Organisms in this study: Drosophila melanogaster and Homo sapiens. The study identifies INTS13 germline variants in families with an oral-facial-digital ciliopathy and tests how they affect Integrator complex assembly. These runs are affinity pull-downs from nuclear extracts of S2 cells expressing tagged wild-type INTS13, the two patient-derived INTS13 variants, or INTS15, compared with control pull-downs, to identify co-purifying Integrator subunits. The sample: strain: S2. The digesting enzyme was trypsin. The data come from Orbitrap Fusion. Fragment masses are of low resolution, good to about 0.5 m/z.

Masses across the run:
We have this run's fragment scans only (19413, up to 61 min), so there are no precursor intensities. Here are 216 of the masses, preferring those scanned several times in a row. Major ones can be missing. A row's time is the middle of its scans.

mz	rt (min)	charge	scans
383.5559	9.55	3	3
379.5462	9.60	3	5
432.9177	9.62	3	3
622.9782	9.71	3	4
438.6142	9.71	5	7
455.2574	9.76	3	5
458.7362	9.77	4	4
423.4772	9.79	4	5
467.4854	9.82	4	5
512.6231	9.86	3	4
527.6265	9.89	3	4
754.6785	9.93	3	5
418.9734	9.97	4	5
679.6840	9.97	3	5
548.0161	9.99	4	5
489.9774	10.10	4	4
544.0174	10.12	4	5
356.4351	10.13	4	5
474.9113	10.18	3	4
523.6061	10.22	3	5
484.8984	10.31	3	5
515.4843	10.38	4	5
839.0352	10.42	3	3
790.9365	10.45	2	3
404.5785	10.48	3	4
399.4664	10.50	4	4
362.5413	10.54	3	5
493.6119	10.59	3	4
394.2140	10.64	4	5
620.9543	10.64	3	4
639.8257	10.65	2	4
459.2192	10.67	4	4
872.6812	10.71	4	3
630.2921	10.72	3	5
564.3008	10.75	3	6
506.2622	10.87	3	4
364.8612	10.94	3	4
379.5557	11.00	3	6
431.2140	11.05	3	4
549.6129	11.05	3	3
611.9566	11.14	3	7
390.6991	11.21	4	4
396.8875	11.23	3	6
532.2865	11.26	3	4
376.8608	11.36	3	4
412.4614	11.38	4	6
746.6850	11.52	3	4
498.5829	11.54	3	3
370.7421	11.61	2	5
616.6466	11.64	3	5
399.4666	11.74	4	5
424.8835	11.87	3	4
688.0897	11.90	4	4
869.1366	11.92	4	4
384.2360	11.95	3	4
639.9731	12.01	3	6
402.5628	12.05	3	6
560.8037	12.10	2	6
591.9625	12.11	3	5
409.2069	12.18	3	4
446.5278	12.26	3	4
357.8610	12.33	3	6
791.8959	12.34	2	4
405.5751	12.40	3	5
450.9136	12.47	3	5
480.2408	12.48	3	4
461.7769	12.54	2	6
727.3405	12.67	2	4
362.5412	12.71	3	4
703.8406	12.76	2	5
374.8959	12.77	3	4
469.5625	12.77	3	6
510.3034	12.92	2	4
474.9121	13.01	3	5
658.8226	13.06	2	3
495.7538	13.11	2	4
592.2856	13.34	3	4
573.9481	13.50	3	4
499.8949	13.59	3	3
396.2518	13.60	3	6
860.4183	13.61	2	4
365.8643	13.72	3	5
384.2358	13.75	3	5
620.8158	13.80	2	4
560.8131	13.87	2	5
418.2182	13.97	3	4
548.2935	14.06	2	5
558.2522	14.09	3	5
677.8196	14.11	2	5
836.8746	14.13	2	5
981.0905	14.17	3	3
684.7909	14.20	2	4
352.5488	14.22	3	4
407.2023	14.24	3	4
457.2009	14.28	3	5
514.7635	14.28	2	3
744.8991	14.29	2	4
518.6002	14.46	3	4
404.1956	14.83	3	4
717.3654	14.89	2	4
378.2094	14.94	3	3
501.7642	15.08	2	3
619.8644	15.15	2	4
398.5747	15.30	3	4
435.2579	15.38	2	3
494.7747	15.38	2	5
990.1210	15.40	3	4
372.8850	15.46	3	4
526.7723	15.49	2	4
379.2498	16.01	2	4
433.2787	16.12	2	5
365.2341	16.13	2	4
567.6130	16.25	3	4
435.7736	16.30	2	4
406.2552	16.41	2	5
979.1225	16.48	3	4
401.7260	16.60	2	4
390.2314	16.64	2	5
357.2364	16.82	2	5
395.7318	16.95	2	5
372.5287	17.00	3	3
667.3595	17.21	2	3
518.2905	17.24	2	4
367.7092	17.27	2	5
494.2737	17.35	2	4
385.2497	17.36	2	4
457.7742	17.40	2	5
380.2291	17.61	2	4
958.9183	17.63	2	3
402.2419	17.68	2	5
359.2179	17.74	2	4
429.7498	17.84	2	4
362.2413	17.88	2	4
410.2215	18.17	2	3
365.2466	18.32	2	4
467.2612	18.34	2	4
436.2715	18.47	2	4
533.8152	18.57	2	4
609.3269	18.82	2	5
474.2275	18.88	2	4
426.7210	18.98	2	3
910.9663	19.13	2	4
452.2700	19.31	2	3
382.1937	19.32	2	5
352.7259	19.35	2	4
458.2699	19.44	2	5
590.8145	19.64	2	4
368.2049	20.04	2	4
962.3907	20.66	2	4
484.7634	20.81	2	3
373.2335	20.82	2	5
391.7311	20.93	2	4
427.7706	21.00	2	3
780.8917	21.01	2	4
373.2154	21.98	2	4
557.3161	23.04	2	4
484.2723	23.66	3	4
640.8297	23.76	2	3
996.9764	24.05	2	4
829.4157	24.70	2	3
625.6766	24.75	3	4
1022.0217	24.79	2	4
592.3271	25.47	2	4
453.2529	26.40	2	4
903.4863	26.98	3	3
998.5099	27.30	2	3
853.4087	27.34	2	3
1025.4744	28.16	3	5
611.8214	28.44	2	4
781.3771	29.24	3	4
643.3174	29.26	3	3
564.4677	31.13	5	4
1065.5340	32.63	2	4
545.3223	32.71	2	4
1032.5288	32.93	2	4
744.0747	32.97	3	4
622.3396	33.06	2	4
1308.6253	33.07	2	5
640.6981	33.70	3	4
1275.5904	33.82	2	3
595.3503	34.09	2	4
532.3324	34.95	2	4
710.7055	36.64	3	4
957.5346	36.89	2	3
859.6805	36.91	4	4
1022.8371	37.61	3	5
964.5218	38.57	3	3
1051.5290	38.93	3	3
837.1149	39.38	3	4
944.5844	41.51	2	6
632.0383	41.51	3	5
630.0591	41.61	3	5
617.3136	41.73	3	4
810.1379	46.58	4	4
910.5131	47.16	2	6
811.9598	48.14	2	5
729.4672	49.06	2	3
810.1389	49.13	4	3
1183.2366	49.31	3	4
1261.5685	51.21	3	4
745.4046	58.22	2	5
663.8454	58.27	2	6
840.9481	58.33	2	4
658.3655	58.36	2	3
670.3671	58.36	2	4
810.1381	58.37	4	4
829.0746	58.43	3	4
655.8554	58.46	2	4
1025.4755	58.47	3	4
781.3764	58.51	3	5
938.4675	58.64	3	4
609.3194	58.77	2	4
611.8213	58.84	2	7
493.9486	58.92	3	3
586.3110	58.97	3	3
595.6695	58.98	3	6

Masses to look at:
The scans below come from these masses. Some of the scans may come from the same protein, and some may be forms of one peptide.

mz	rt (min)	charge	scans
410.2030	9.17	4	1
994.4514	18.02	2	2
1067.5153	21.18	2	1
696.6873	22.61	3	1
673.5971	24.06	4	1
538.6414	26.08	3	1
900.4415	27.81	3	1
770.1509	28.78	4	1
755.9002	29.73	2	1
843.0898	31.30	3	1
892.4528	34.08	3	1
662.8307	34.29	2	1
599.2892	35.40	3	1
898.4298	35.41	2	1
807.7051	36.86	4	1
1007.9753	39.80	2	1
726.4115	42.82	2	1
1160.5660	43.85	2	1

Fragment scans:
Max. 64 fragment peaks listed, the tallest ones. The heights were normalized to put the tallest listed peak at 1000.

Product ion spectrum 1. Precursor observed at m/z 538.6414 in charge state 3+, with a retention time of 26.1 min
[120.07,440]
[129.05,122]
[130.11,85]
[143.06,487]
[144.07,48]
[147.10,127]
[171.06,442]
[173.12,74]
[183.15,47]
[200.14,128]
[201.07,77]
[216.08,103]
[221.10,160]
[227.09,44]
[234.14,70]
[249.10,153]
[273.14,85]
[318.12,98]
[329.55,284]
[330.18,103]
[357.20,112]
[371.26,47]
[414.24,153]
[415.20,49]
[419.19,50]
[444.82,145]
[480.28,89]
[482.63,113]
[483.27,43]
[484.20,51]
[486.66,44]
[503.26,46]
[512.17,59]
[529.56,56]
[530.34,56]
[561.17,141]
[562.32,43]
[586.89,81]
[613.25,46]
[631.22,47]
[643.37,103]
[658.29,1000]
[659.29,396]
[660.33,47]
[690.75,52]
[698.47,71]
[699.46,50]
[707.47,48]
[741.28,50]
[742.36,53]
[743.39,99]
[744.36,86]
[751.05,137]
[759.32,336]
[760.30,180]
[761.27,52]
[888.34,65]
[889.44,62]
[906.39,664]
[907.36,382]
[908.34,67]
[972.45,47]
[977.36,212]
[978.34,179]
Candidates:
1) ISQLAEEVIQKLDK, probability 90%
Protein: IP09724p (Dmel\CG15877, Q9W019)
Annotated peaks: 147.10 y1, 503.26 y4, 972.45 y8, 586.89 y10²⁺, 643.37 y11²⁺, 707.47 y12²⁺, 751.05 y13²⁺, 129.05 y1-H2O, 357.20 y3-H2O, 183.15 b2-H2O, 483.27 b9-H2O²⁺, 173.12 a2

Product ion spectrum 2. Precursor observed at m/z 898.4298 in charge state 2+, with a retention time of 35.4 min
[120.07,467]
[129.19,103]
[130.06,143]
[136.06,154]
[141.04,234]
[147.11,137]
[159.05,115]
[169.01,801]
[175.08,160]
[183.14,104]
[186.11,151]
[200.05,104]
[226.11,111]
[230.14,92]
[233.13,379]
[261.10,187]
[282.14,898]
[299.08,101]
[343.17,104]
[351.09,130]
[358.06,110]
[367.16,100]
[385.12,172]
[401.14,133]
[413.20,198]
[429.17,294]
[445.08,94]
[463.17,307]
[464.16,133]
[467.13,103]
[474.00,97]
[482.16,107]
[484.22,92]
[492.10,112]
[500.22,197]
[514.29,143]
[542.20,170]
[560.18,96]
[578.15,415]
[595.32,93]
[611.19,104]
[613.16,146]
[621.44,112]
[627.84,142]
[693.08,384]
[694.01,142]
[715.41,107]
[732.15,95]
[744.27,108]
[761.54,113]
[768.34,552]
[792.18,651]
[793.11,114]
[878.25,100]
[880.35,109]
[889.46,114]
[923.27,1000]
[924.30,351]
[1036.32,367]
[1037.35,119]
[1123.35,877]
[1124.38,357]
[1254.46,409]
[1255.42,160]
Candidates:
1) FLPALMSLMVDDQC(cam)R, probability 99%
Protein: Negative elongation factor B (NELF-B, Q9Y113)
Annotated peaks: 175.08 y1, 463.17 y3, 578.15 y4, 693.08 y5, 792.18 y6, 923.27 y7, 1036.32 y8, 1123.35 y9, 1254.46 y10, 627.84 y10²⁺, 768.34 y13²⁺, 261.10 b2, 358.06 b3, 429.17 b4, 542.20 b5, 445.08 y3-H2O, 560.18 y4-H2O, 233.13 a2, 401.14 a4, 514.29 a5, 889.46 precursor-H2O²⁺, 694.01 y5 isotope, 793.11 y6 isotope, 924.30 y7 isotope, 1037.35 y8 isotope, 1124.38 y9 isotope, 1255.42 y10 isotope

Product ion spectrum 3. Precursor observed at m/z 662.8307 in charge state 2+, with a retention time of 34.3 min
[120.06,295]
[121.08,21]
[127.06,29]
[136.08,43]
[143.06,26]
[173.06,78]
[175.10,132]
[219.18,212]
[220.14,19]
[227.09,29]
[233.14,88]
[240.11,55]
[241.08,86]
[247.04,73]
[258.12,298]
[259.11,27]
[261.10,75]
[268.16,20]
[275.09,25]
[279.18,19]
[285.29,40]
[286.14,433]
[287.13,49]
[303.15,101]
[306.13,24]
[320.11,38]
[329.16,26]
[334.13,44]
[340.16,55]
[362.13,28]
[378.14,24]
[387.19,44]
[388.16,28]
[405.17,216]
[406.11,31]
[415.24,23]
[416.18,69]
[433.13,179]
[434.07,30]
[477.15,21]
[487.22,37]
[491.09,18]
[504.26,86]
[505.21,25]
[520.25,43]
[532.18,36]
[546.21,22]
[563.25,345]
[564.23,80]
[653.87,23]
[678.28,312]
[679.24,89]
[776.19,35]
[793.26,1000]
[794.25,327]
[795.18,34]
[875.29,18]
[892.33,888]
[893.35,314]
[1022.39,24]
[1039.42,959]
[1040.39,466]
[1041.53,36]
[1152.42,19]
Candidates:
1) N(deam)GIFVDDFLQR, probability 99%
Protein: Forkhead box K, isoform N (FoxK, M9PF47)
Annotated peaks: 175.10 y1, 303.15 y2, 563.25 y4, 678.28 y5, 793.26 y6, 892.33 y7, 1039.42 y8, 520.25 y8²⁺, 173.06 b2, 286.14 b3, 433.13 b4, 532.18 b5, 546.21 y4-NH3, 776.19 y6-NH3, 415.24 b4-H2O, 258.12 a3, 405.17 a4, 504.26 a5, 653.87 precursor-H2O²⁺, 120.06 immonium F, 434.07 b4 isotope, 564.23 y4 isotope, 679.24 y5 isotope, 794.25 y6 isotope, 893.35 y7 isotope, 1040.39 y8 isotope

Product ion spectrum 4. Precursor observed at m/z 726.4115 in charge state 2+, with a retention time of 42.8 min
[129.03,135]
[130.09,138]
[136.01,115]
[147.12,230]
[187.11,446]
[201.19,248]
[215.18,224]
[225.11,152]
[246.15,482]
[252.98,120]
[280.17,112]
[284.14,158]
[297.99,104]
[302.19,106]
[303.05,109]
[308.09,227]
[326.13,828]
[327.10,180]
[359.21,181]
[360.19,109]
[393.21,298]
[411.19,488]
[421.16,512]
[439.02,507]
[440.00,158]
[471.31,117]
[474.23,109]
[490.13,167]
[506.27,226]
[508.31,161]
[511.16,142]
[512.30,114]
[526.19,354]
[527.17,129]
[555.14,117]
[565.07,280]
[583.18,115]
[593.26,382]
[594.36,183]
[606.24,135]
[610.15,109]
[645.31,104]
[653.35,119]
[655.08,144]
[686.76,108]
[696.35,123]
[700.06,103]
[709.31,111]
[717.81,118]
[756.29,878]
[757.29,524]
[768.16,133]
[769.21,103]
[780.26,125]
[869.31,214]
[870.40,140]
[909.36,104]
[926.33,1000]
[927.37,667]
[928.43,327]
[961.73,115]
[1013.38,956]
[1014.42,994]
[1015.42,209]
Candidates:
1) (pyro)-QLTLSGIYSFIVK, probability 99%
Protein: Forkhead box K, isoform N (FoxK, M9PF47)
Annotated peaks: 147.12 y1, 246.15 y2, 359.21 y3, 506.27 y4, 593.26 y5, 756.29 y6, 869.31 y7, 926.33 y8, 1013.38 y9, 225.11 b2, 326.13 b3, 439.02 b4, 526.19 b5, 583.18 b6, 696.35 b7, 129.03 y1-H2O, 909.36 y8-NH3, 308.09 b3-H2O, 421.16 b4-H2O, 508.31 b5-H2O, 297.99 a3, 411.19 a4, 136.01 immonium Y, 440.00 b4 isotope, 527.17 b5 isotope, 594.36 y5 isotope, 757.29 y6 isotope, 870.40 y7 isotope, 927.37 y8 isotope

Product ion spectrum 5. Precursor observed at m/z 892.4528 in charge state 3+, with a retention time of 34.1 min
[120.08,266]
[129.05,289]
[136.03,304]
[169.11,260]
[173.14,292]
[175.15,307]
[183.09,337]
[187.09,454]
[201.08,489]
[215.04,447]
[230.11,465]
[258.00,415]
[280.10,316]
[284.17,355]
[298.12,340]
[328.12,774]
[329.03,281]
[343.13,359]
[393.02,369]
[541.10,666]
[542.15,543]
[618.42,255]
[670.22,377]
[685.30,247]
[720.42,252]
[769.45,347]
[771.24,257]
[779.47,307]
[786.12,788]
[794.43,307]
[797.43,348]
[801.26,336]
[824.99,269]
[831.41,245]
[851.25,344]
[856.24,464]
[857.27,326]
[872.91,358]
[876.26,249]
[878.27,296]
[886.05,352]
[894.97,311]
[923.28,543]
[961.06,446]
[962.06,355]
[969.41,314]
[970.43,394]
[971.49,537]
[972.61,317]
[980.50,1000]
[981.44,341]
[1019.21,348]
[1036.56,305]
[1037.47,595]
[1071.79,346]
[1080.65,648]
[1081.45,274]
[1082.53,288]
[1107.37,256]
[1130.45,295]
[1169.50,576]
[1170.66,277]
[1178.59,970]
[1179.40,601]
Candidates:
1) AELLMALHDLEVQ(deam)EIISIDPC(cam)HK, probability 90%
Protein: Negative elongation factor B (NELF-B, Q9Y113)
Annotated peaks: 284.17 y2, 541.10 y4, 769.45 y6, 856.24 y7, 969.41 y8, 1082.53 y9, 720.42 y12²⁺, 201.08 b2, 797.43 b14²⁺, 129.05 y1-H2O, 173.14 a2, 1107.37 b10 or b20-H2O²⁺, 857.27 y7 isotope

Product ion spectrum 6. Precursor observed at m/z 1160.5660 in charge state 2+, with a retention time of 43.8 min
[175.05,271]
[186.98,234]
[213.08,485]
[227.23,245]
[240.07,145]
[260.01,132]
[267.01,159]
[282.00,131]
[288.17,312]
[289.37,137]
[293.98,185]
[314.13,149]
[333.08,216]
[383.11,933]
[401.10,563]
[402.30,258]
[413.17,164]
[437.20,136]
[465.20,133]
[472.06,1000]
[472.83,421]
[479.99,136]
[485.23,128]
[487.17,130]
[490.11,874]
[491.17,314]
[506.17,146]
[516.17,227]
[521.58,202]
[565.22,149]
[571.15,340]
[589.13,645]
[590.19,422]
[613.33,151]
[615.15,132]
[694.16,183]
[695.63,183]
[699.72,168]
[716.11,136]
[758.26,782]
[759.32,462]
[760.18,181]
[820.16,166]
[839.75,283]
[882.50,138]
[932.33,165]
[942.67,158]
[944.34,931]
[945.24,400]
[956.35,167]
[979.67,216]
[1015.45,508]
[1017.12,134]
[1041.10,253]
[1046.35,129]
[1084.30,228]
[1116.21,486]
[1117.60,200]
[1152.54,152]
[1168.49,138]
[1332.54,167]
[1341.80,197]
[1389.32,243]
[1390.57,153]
Candidates:
1) (ac)-TSTSAVDGGLGSETAWLEDLLR, probability 99%
Protein: Activated Cdc42 kinase Ack (Ack, Q9VZI2)
Annotated peaks: 175.05 y1, 288.17 y2, 401.10 y3, 516.17 y4, 758.26 y6, 944.34 y7, 1015.45 y8, 1332.54 y11, 490.11 b5, 589.13 b6, 383.11 y3-H2O, 472.06 b5-H2O, 571.15 b6-H2O, 491.17 b5 isotope, 759.32 y6 isotope, 945.24 y7 isotope

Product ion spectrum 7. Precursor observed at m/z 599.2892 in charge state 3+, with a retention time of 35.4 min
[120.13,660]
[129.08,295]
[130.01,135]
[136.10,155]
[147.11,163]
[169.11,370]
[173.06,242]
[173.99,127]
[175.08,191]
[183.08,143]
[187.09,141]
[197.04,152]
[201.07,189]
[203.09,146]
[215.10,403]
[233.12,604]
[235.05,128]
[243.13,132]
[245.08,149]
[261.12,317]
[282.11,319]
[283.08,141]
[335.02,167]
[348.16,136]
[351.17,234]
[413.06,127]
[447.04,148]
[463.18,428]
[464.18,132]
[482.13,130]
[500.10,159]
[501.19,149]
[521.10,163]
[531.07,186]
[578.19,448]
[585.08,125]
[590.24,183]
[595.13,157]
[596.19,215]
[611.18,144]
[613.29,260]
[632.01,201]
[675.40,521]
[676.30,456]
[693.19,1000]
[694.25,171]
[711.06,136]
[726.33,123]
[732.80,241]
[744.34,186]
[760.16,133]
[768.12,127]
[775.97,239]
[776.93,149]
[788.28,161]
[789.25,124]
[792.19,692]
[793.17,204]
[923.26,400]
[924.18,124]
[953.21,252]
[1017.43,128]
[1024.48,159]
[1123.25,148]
The same neutral mass as scan 2, in a different charge state and at about the same time. Recurring here: that scan's b2, y1, y3, y4, y5, y6 and y7.
Candidates:
1) FLPALMSLMVDDQC(cam)R, probability 99%
Protein: Negative elongation factor B (NELF-B, Q9Y113)
Annotated peaks: 175.08 y1, 335.02 y2, 463.18 y3, 578.19 y4, 693.19 y5, 792.19 y6, 923.26 y7, 261.12 b2, 215.10 b4²⁺, 675.40 y11-H2O²⁺, 243.13 b2-H2O, 233.12 a2, 120.13 immonium F, 464.18 y3 isotope, 694.25 y5 isotope, 793.17 y6 isotope, 924.18 y7 isotope

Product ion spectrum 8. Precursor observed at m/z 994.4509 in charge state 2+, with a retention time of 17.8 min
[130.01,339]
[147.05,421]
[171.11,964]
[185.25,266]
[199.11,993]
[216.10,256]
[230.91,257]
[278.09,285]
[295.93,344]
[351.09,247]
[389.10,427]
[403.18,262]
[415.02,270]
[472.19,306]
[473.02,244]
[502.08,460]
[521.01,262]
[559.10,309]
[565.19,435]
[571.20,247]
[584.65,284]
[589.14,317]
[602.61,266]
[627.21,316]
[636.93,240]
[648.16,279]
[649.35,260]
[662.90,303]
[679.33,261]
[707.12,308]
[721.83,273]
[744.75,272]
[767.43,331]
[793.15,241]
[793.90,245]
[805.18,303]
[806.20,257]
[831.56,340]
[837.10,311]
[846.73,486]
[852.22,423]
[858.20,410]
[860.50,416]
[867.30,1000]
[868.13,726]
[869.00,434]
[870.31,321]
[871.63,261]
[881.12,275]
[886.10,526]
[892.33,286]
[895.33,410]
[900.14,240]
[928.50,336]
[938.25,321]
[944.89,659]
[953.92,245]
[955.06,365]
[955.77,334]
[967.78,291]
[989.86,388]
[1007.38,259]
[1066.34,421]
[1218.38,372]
Candidates:
1) VVTDGFSSEQATSNSAEMK, probability 99%
Protein: NAD(+) hydrolase sarm1 (Sarm, Q6IDD9)
Annotated peaks: 147.05 y1, 278.09 y2, 565.19 y5, 679.33 y6, 867.30 y8, 938.25 y9, 1066.34 y10, 895.33 y17²⁺, 944.89 y18²⁺, 199.11 b2, 415.02 b4, 472.19 b5, 171.11 a2

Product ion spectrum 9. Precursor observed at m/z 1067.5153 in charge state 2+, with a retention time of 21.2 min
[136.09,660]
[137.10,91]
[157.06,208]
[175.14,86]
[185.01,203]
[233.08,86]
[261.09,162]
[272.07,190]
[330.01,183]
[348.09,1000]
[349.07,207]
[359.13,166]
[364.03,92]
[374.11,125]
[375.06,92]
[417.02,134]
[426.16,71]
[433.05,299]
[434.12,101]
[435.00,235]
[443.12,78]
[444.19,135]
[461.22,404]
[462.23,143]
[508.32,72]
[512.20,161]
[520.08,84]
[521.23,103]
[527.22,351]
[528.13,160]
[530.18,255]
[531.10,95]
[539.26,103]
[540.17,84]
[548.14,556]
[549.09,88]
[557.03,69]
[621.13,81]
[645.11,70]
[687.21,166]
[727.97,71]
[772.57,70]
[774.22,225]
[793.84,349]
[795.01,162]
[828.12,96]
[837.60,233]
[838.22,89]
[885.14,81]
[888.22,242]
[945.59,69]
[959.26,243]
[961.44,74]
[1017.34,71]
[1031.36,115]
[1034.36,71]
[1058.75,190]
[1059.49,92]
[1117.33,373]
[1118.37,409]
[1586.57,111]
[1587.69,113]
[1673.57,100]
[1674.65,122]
Candidates:
1) SPYLSPTGTISAANSC(cam)PASPR, probability 99%
Protein: Forkhead box K, isoform N (FoxK, M9PF47)
Annotated peaks: 175.14 y1, 272.07 y2, 359.13 y3, 527.22 y5, 687.21 y6, 774.22 y7, 888.22 y8, 959.26 y9, 1117.33 y11, 1586.57 y16, 793.84 y16²⁺, 1673.57 y17, 837.60 y17²⁺, 185.01 b2, 348.09 b3, 461.22 b4, 548.14 b5, 645.11 b6, 1017.34 b10, 330.01 b3-H2O, 443.12 b4-H2O, 530.18 b5-H2O, 433.05 a4, 157.06 y1-H2O or a2, 1058.75 precursor-H2O²⁺, 136.09 immonium Y, 462.23 b4 isotope, 528.13 y5 isotope, 531.10 b5-H2O isotope, 549.09 b5 isotope, 1587.69 y16 isotope, 1674.65 y17 isotope

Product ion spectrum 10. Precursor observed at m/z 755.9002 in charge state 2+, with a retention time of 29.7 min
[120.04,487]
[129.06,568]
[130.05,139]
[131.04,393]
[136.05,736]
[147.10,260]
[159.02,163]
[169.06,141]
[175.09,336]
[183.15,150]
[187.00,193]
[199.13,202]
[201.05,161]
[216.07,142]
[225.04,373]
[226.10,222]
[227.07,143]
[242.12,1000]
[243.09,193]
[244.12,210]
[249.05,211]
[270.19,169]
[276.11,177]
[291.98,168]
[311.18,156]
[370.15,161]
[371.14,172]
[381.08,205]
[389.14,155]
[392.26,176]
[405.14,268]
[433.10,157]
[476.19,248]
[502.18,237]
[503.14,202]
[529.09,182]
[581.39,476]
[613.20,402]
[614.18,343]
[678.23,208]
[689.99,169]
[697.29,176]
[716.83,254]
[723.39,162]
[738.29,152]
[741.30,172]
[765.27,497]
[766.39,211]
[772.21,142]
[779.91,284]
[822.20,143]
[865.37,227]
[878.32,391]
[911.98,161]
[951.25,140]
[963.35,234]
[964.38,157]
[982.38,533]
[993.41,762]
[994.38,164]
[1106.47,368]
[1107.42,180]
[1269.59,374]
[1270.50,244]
Candidates:
1) LQYLDLSMASITR, probability 99%
Protein: S-phase kinase-associated protein 2 (CG9772-RB, D3DMH0)
Annotated peaks: 175.09 y1, 276.11 y2, 389.14 y3, 476.19 y4, 678.23 y6, 765.27 y7, 878.32 y8, 993.41 y9, 1106.47 y10, 1269.59 y11, 242.12 b2, 405.14 b3, 371.14 y3-H2O, 225.04 b2-NH3, 136.05 immonium Y, 766.39 y7 isotope, 994.38 y9 isotope, 1107.42 y10 isotope, 1270.50 y11 isotope

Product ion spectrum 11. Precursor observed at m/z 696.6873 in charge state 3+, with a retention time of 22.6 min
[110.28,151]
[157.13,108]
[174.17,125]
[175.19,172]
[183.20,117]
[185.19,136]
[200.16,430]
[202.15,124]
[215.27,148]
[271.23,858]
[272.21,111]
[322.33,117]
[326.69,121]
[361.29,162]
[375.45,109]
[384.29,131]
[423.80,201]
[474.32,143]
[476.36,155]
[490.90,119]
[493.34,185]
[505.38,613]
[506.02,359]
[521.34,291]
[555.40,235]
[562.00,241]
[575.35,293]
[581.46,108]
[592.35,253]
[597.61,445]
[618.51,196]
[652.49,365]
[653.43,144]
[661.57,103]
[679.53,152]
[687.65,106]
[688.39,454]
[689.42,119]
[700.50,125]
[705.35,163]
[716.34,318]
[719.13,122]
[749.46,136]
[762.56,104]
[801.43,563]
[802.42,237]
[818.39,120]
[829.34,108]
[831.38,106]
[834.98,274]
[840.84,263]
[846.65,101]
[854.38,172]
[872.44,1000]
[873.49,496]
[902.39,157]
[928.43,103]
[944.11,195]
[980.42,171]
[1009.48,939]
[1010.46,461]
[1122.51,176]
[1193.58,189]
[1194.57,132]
Candidates:
1) NSSTSLVHFNVAENNLVSR, probability 90%
Protein: Forkhead box K, isoform N (FoxK, M9PF47)
Annotated peaks: 175.19 y1, 361.29 y3, 474.32 y4, 831.38 y7, 902.39 y8, 700.50 y12²⁺, 944.11 y17²⁺, 202.15 b2, 157.13 y1-H2O, 174.17 a2, 110.28 immonium H

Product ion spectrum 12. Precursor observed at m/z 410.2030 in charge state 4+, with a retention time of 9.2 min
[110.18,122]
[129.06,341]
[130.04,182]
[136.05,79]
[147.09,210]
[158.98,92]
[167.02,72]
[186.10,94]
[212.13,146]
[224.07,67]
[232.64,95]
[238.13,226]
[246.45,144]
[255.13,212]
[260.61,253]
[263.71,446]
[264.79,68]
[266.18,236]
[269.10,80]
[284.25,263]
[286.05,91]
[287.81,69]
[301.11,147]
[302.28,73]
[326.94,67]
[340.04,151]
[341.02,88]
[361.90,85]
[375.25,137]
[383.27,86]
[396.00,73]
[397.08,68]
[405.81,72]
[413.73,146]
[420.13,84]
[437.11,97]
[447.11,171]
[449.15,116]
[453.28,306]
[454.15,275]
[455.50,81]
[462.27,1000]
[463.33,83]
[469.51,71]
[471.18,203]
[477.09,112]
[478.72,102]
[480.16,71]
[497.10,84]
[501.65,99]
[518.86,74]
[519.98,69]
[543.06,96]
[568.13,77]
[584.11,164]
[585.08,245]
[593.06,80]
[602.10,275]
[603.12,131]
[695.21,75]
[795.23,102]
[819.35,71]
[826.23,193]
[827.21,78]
Candidates:
1) GKGNNMIPNQHYHK, probability 99%
Protein: Large ribosomal subunit protein eL13 (RpL13, P41126)
Annotated peaks: 147.09 y1, 284.25 y2, 447.11 y3, 224.07 y3²⁺, 826.23 y6, 413.73 y6²⁺, 462.27 y7²⁺, 186.10 b2, 471.18 b5, 602.10 b6, 129.06 y1-H2O, 695.21 y5-NH3, 340.04 b4-NH3, 585.08 b6-NH3, 453.28 b5-H2O or y7-H2O²⁺, 405.81 precursor-H2O⁴⁺, 136.05 immonium Y, 603.12 b6 isotope, 827.21 y6 isotope

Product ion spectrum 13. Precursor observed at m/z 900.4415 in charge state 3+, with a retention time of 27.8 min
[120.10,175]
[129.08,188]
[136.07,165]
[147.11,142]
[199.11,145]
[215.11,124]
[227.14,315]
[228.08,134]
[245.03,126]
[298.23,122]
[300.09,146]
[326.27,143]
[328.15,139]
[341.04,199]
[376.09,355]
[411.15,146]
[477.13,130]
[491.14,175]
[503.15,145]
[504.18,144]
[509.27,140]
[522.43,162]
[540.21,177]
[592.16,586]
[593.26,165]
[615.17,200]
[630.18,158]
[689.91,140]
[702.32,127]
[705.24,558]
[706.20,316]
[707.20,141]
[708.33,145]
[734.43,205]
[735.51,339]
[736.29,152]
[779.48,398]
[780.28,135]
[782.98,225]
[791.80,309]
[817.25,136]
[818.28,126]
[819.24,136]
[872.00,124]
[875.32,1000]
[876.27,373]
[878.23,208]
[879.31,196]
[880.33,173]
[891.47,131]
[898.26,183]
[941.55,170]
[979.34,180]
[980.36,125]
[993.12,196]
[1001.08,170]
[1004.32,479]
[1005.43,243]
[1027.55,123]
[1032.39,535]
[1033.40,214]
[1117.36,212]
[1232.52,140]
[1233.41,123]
Candidates:
1) VAMTHPAAVTTC(cam)NLDLEGLITDSNR, probability 99%
Protein: Coatomer subunit gamma (gammaCOP, Q8I0G5)
Annotated peaks: 376.09 y3, 491.14 y4, 592.16 y5, 705.24 y6, 818.28 y7, 875.32 y8, 1004.32 y9, 1117.36 y10, 1232.52 y11, 1032.39 y19²⁺, 540.21 b5, 708.33 b7, 878.23 b9, 979.34 b10, 734.43 b14²⁺, 791.80 b15²⁺, 941.55 b18²⁺, 782.98 b15-H2O²⁺, 593.26 y5 isotope, 706.20 y6 isotope, 876.27 y8 isotope, 980.36 b10 isotope, 1005.43 y9 isotope, 1233.41 y11 isotope

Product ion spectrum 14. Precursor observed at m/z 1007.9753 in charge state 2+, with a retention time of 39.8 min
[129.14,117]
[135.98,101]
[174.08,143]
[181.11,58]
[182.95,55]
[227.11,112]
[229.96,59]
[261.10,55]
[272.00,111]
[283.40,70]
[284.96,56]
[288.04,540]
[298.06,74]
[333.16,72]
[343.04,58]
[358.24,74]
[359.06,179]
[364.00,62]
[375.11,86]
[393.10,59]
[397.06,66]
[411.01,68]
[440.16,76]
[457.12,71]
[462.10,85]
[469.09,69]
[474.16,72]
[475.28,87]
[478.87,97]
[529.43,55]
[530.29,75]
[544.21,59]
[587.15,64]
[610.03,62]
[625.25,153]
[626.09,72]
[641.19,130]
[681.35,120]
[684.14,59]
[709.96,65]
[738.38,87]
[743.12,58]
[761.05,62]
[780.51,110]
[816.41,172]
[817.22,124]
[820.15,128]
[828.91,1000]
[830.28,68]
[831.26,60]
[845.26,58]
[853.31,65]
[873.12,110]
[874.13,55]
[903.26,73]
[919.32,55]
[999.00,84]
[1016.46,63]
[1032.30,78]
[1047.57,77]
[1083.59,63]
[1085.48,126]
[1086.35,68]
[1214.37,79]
Candidates:
1) (ac)-MNAPPTFESFLLYEGEK, probability 99%
Protein: DNA-directed RNA polymerase II subunit RPB11 (Polr2J, Q9VJE4)
Annotated peaks: 333.16 y3, 462.10 y4, 625.25 y5, 738.38 y6, 1085.48 y9, 681.35 y11²⁺, 780.51 y13²⁺, 828.91 y14²⁺, 174.08 b1, 288.04 b2, 359.06 b3, 129.14 y1-H2O, 820.15 y14-H2O²⁺, 999.00 precursor-H2O²⁺, 135.98 immonium Y, 1086.35 y9 isotope

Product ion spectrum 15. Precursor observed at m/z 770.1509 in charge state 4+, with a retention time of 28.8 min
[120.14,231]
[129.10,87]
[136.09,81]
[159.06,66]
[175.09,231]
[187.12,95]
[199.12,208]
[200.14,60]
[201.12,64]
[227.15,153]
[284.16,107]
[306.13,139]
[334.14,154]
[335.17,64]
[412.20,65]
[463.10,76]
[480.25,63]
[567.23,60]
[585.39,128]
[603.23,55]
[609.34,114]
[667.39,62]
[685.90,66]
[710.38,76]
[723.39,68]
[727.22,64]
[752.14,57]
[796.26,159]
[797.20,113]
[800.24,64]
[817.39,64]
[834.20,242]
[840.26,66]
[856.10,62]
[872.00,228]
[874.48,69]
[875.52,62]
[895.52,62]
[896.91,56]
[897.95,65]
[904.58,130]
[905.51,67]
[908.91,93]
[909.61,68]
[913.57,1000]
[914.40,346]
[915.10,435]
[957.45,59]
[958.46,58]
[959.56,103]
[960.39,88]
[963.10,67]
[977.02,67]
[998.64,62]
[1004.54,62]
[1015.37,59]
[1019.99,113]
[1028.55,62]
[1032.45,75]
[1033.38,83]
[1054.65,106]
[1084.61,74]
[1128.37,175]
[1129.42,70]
Candidates:
1) ILGLGAANLSENVPEGTHLHTLLC(cam)SGTFR, probability 99%
Protein: Coatomer subunit gamma (gammaCOP, Q8I0G5)
Annotated peaks: 175.09 y1, 480.25 y4, 567.23 y5, 727.22 y6, 840.26 y7, 1054.65 y9, 913.57 y16²⁺, 609.34 y16³⁺, 963.10 y17²⁺, 1019.99 y18²⁺, 1084.61 y19²⁺, 1128.37 y20²⁺, 227.15 b2, 284.16 b3, 710.38 b8, 904.58 y16-H2O²⁺, 199.12 a2 or b4²⁺, 120.14 immonium F

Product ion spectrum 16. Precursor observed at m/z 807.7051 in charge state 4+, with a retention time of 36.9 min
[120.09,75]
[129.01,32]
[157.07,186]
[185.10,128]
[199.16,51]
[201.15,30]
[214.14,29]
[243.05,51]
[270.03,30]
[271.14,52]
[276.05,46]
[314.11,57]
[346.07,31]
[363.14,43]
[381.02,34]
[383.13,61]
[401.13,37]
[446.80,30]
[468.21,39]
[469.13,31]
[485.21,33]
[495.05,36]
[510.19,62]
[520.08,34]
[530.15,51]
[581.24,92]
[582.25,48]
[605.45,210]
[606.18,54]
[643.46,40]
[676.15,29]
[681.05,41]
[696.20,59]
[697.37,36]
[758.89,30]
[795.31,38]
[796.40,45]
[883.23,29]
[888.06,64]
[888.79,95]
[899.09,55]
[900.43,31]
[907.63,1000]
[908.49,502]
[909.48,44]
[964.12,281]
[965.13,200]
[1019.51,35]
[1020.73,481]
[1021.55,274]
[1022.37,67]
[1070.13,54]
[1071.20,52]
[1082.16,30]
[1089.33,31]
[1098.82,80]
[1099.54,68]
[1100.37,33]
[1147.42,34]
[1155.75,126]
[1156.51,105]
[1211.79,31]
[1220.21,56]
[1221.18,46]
Candidates:
1) AIESFQLENGVLLPSLRPMLPLLDLHGVR, probability 99%
Protein: Negative elongation factor B (NELF-B, Q9Y113)
Annotated peaks: 468.21 y4, 581.24 y5, 696.20 y6, 1019.51 y9, 907.63 y16²⁺, 605.45 y16³⁺, 964.12 y17²⁺, 1020.73 y18²⁺, 1070.13 y19²⁺, 1098.82 y20²⁺, 1155.75 y21²⁺, 1220.21 y22²⁺, 185.10 b2, 401.13 b4, 676.15 b6, 1089.33 b10, 383.13 b4-H2O, 530.15 b5-H2O, 900.43 b8-H2O, 157.07 a2 or y1-H2O, 120.09 immonium F

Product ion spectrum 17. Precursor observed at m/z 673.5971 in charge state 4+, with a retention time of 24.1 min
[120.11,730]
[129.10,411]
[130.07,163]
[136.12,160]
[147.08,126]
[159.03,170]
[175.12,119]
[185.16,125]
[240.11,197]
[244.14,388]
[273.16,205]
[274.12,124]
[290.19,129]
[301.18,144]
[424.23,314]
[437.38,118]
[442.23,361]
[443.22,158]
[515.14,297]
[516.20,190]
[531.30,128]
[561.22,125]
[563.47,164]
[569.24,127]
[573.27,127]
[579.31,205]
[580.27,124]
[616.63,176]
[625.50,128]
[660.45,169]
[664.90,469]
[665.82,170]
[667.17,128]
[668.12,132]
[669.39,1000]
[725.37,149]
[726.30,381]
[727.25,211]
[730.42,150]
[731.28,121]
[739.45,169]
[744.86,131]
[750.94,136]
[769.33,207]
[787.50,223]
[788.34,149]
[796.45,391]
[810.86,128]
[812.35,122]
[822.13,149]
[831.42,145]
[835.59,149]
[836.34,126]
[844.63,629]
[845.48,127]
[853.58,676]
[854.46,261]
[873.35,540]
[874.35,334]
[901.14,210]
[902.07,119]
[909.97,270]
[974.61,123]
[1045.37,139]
Candidates:
1) EKEHILFDHTNLNNLFFHPTPK, probability 99%
Protein: Negative elongation factor B (NELF-B, Q9Y113)
Annotated peaks: 147.08 y1, 244.14 y2, 442.23 y4, 579.31 y5, 290.19 y5²⁺, 726.30 y6, 873.35 y7, 739.45 b12²⁺, 796.45 b13²⁺, 853.58 b14²⁺, 909.97 b15²⁺, 129.10 y1-H2O, 424.23 y4-H2O, 240.11 b2-H2O, 730.42 b12-H2O²⁺, 787.50 b13-H2O²⁺, 844.63 b14-H2O²⁺, 974.61 b16-H2O²⁺, 437.38 y7²⁺ or y11-H2O³⁺, 669.39 precursor-H2O⁴⁺, 120.11 immonium F, 727.25 y6 isotope, 874.35 y7 isotope

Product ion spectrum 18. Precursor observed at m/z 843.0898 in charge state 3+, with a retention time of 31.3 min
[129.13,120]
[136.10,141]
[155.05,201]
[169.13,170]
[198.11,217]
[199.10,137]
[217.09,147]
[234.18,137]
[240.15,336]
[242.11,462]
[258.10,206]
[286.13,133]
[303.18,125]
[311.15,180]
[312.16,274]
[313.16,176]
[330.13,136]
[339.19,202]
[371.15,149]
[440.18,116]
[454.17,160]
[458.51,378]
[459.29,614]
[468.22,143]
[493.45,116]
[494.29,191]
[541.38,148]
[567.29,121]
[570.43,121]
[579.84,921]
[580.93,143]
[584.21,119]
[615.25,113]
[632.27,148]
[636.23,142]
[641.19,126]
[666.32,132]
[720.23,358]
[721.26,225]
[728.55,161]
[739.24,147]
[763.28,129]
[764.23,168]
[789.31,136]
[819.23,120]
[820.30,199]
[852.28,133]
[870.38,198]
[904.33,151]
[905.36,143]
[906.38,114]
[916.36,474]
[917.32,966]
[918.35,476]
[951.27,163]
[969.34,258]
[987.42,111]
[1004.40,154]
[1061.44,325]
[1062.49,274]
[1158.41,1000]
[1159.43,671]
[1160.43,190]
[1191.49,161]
Candidates:
1) ESSPLQDIVLQSAPGSPGMSLEQR via the M+1 peak, probability 99%
Protein: Forkhead box K, isoform N (FoxK, M9PF47)
Annotated peaks: 303.18 y2, 632.27 y5, 763.28 y6, 820.30 y7, 917.32 y8, 459.29 y8²⁺, 1004.40 y9, 1061.44 y10, 1158.41 y11, 579.84 y11²⁺, 870.38 b8, 969.34 b9, 739.24 b7-H2O, 852.28 b8-H2O, 217.09 b2 or y3²⁺, 615.25 y12²⁺ or y5-NH3, 918.35 y8 isotope, 1062.49 y10 isotope, 1159.43 y11 isotope

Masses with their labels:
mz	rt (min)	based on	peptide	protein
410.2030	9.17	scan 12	GKGNNMIPNQHYHK	RpL13
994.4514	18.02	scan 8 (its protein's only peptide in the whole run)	VVTDGFSSEQATSNSAEMK	Sarm (rests on one peptide)
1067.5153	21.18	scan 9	SPYLSPTGTISAANSC(cam)PASPR	FoxK
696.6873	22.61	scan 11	NSSTSLVHFNVAENNLVSR	FoxK
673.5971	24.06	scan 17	EKEHILFDHTNLNNLFFHPTPK	NELF-B
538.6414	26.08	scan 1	ISQLAEEVIQKLDK	IP09724p (Q9W019)
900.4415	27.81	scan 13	VAMTHPAAVTTC(cam)NLDLEGLITDSNR	gammaCOP
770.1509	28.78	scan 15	ILGLGAANLSENVPEGTHLHTLLC(cam)SGTFR	gammaCOP
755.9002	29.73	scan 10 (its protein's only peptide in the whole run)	LQYLDLSMASITR	S-phase kinase-associated protein 2 (D3DMH0) (rests on one peptide)
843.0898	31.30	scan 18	ESSPLQDIVLQSAPGSPGMSLEQR via the M+1 peak	FoxK
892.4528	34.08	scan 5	AELLMALHDLEVQ(deam)EIISIDPC(cam)HK	NELF-B
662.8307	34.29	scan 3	N(deam)GIFVDDFLQR	FoxK
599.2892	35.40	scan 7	FLPALMSLMVDDQC(cam)R	NELF-B
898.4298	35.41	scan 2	FLPALMSLMVDDQC(cam)R	NELF-B
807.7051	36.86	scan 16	AIESFQLENGVLLPSLRPMLPLLDLHGVR	NELF-B
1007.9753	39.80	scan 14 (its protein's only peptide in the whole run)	(ac)-MNAPPTFESFLLYEGEK	Polr2J (rests on one peptide)
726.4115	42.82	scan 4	(pyro)-QLTLSGIYSFIVK	FoxK
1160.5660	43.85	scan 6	(ac)-TSTSAVDGGLGSETAWLEDLLR	Ack

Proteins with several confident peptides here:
- Scans 2, 5, 7, 16 and 17: 4 peptides of Negative elongation factor B (NELF-B, Q9Y113). These scans cover residues 39-67, 180-201, 247-269 and 381-395 of its 594 residues.
- Scans 3, 4, 9, 11 and 18: 5 peptides of Forkhead box K, isoform N (FoxK, M9PF47). These scans cover residues 176-194, 216-226, 397-417, 473-485 and 576-599 of its 760 residues.
- Scans 13 and 15: 2 peptides of Coatomer subunit gamma (gammaCOP, Q8I0G5). These scans cover residues 323-347 and 816-844 of its 883 residues.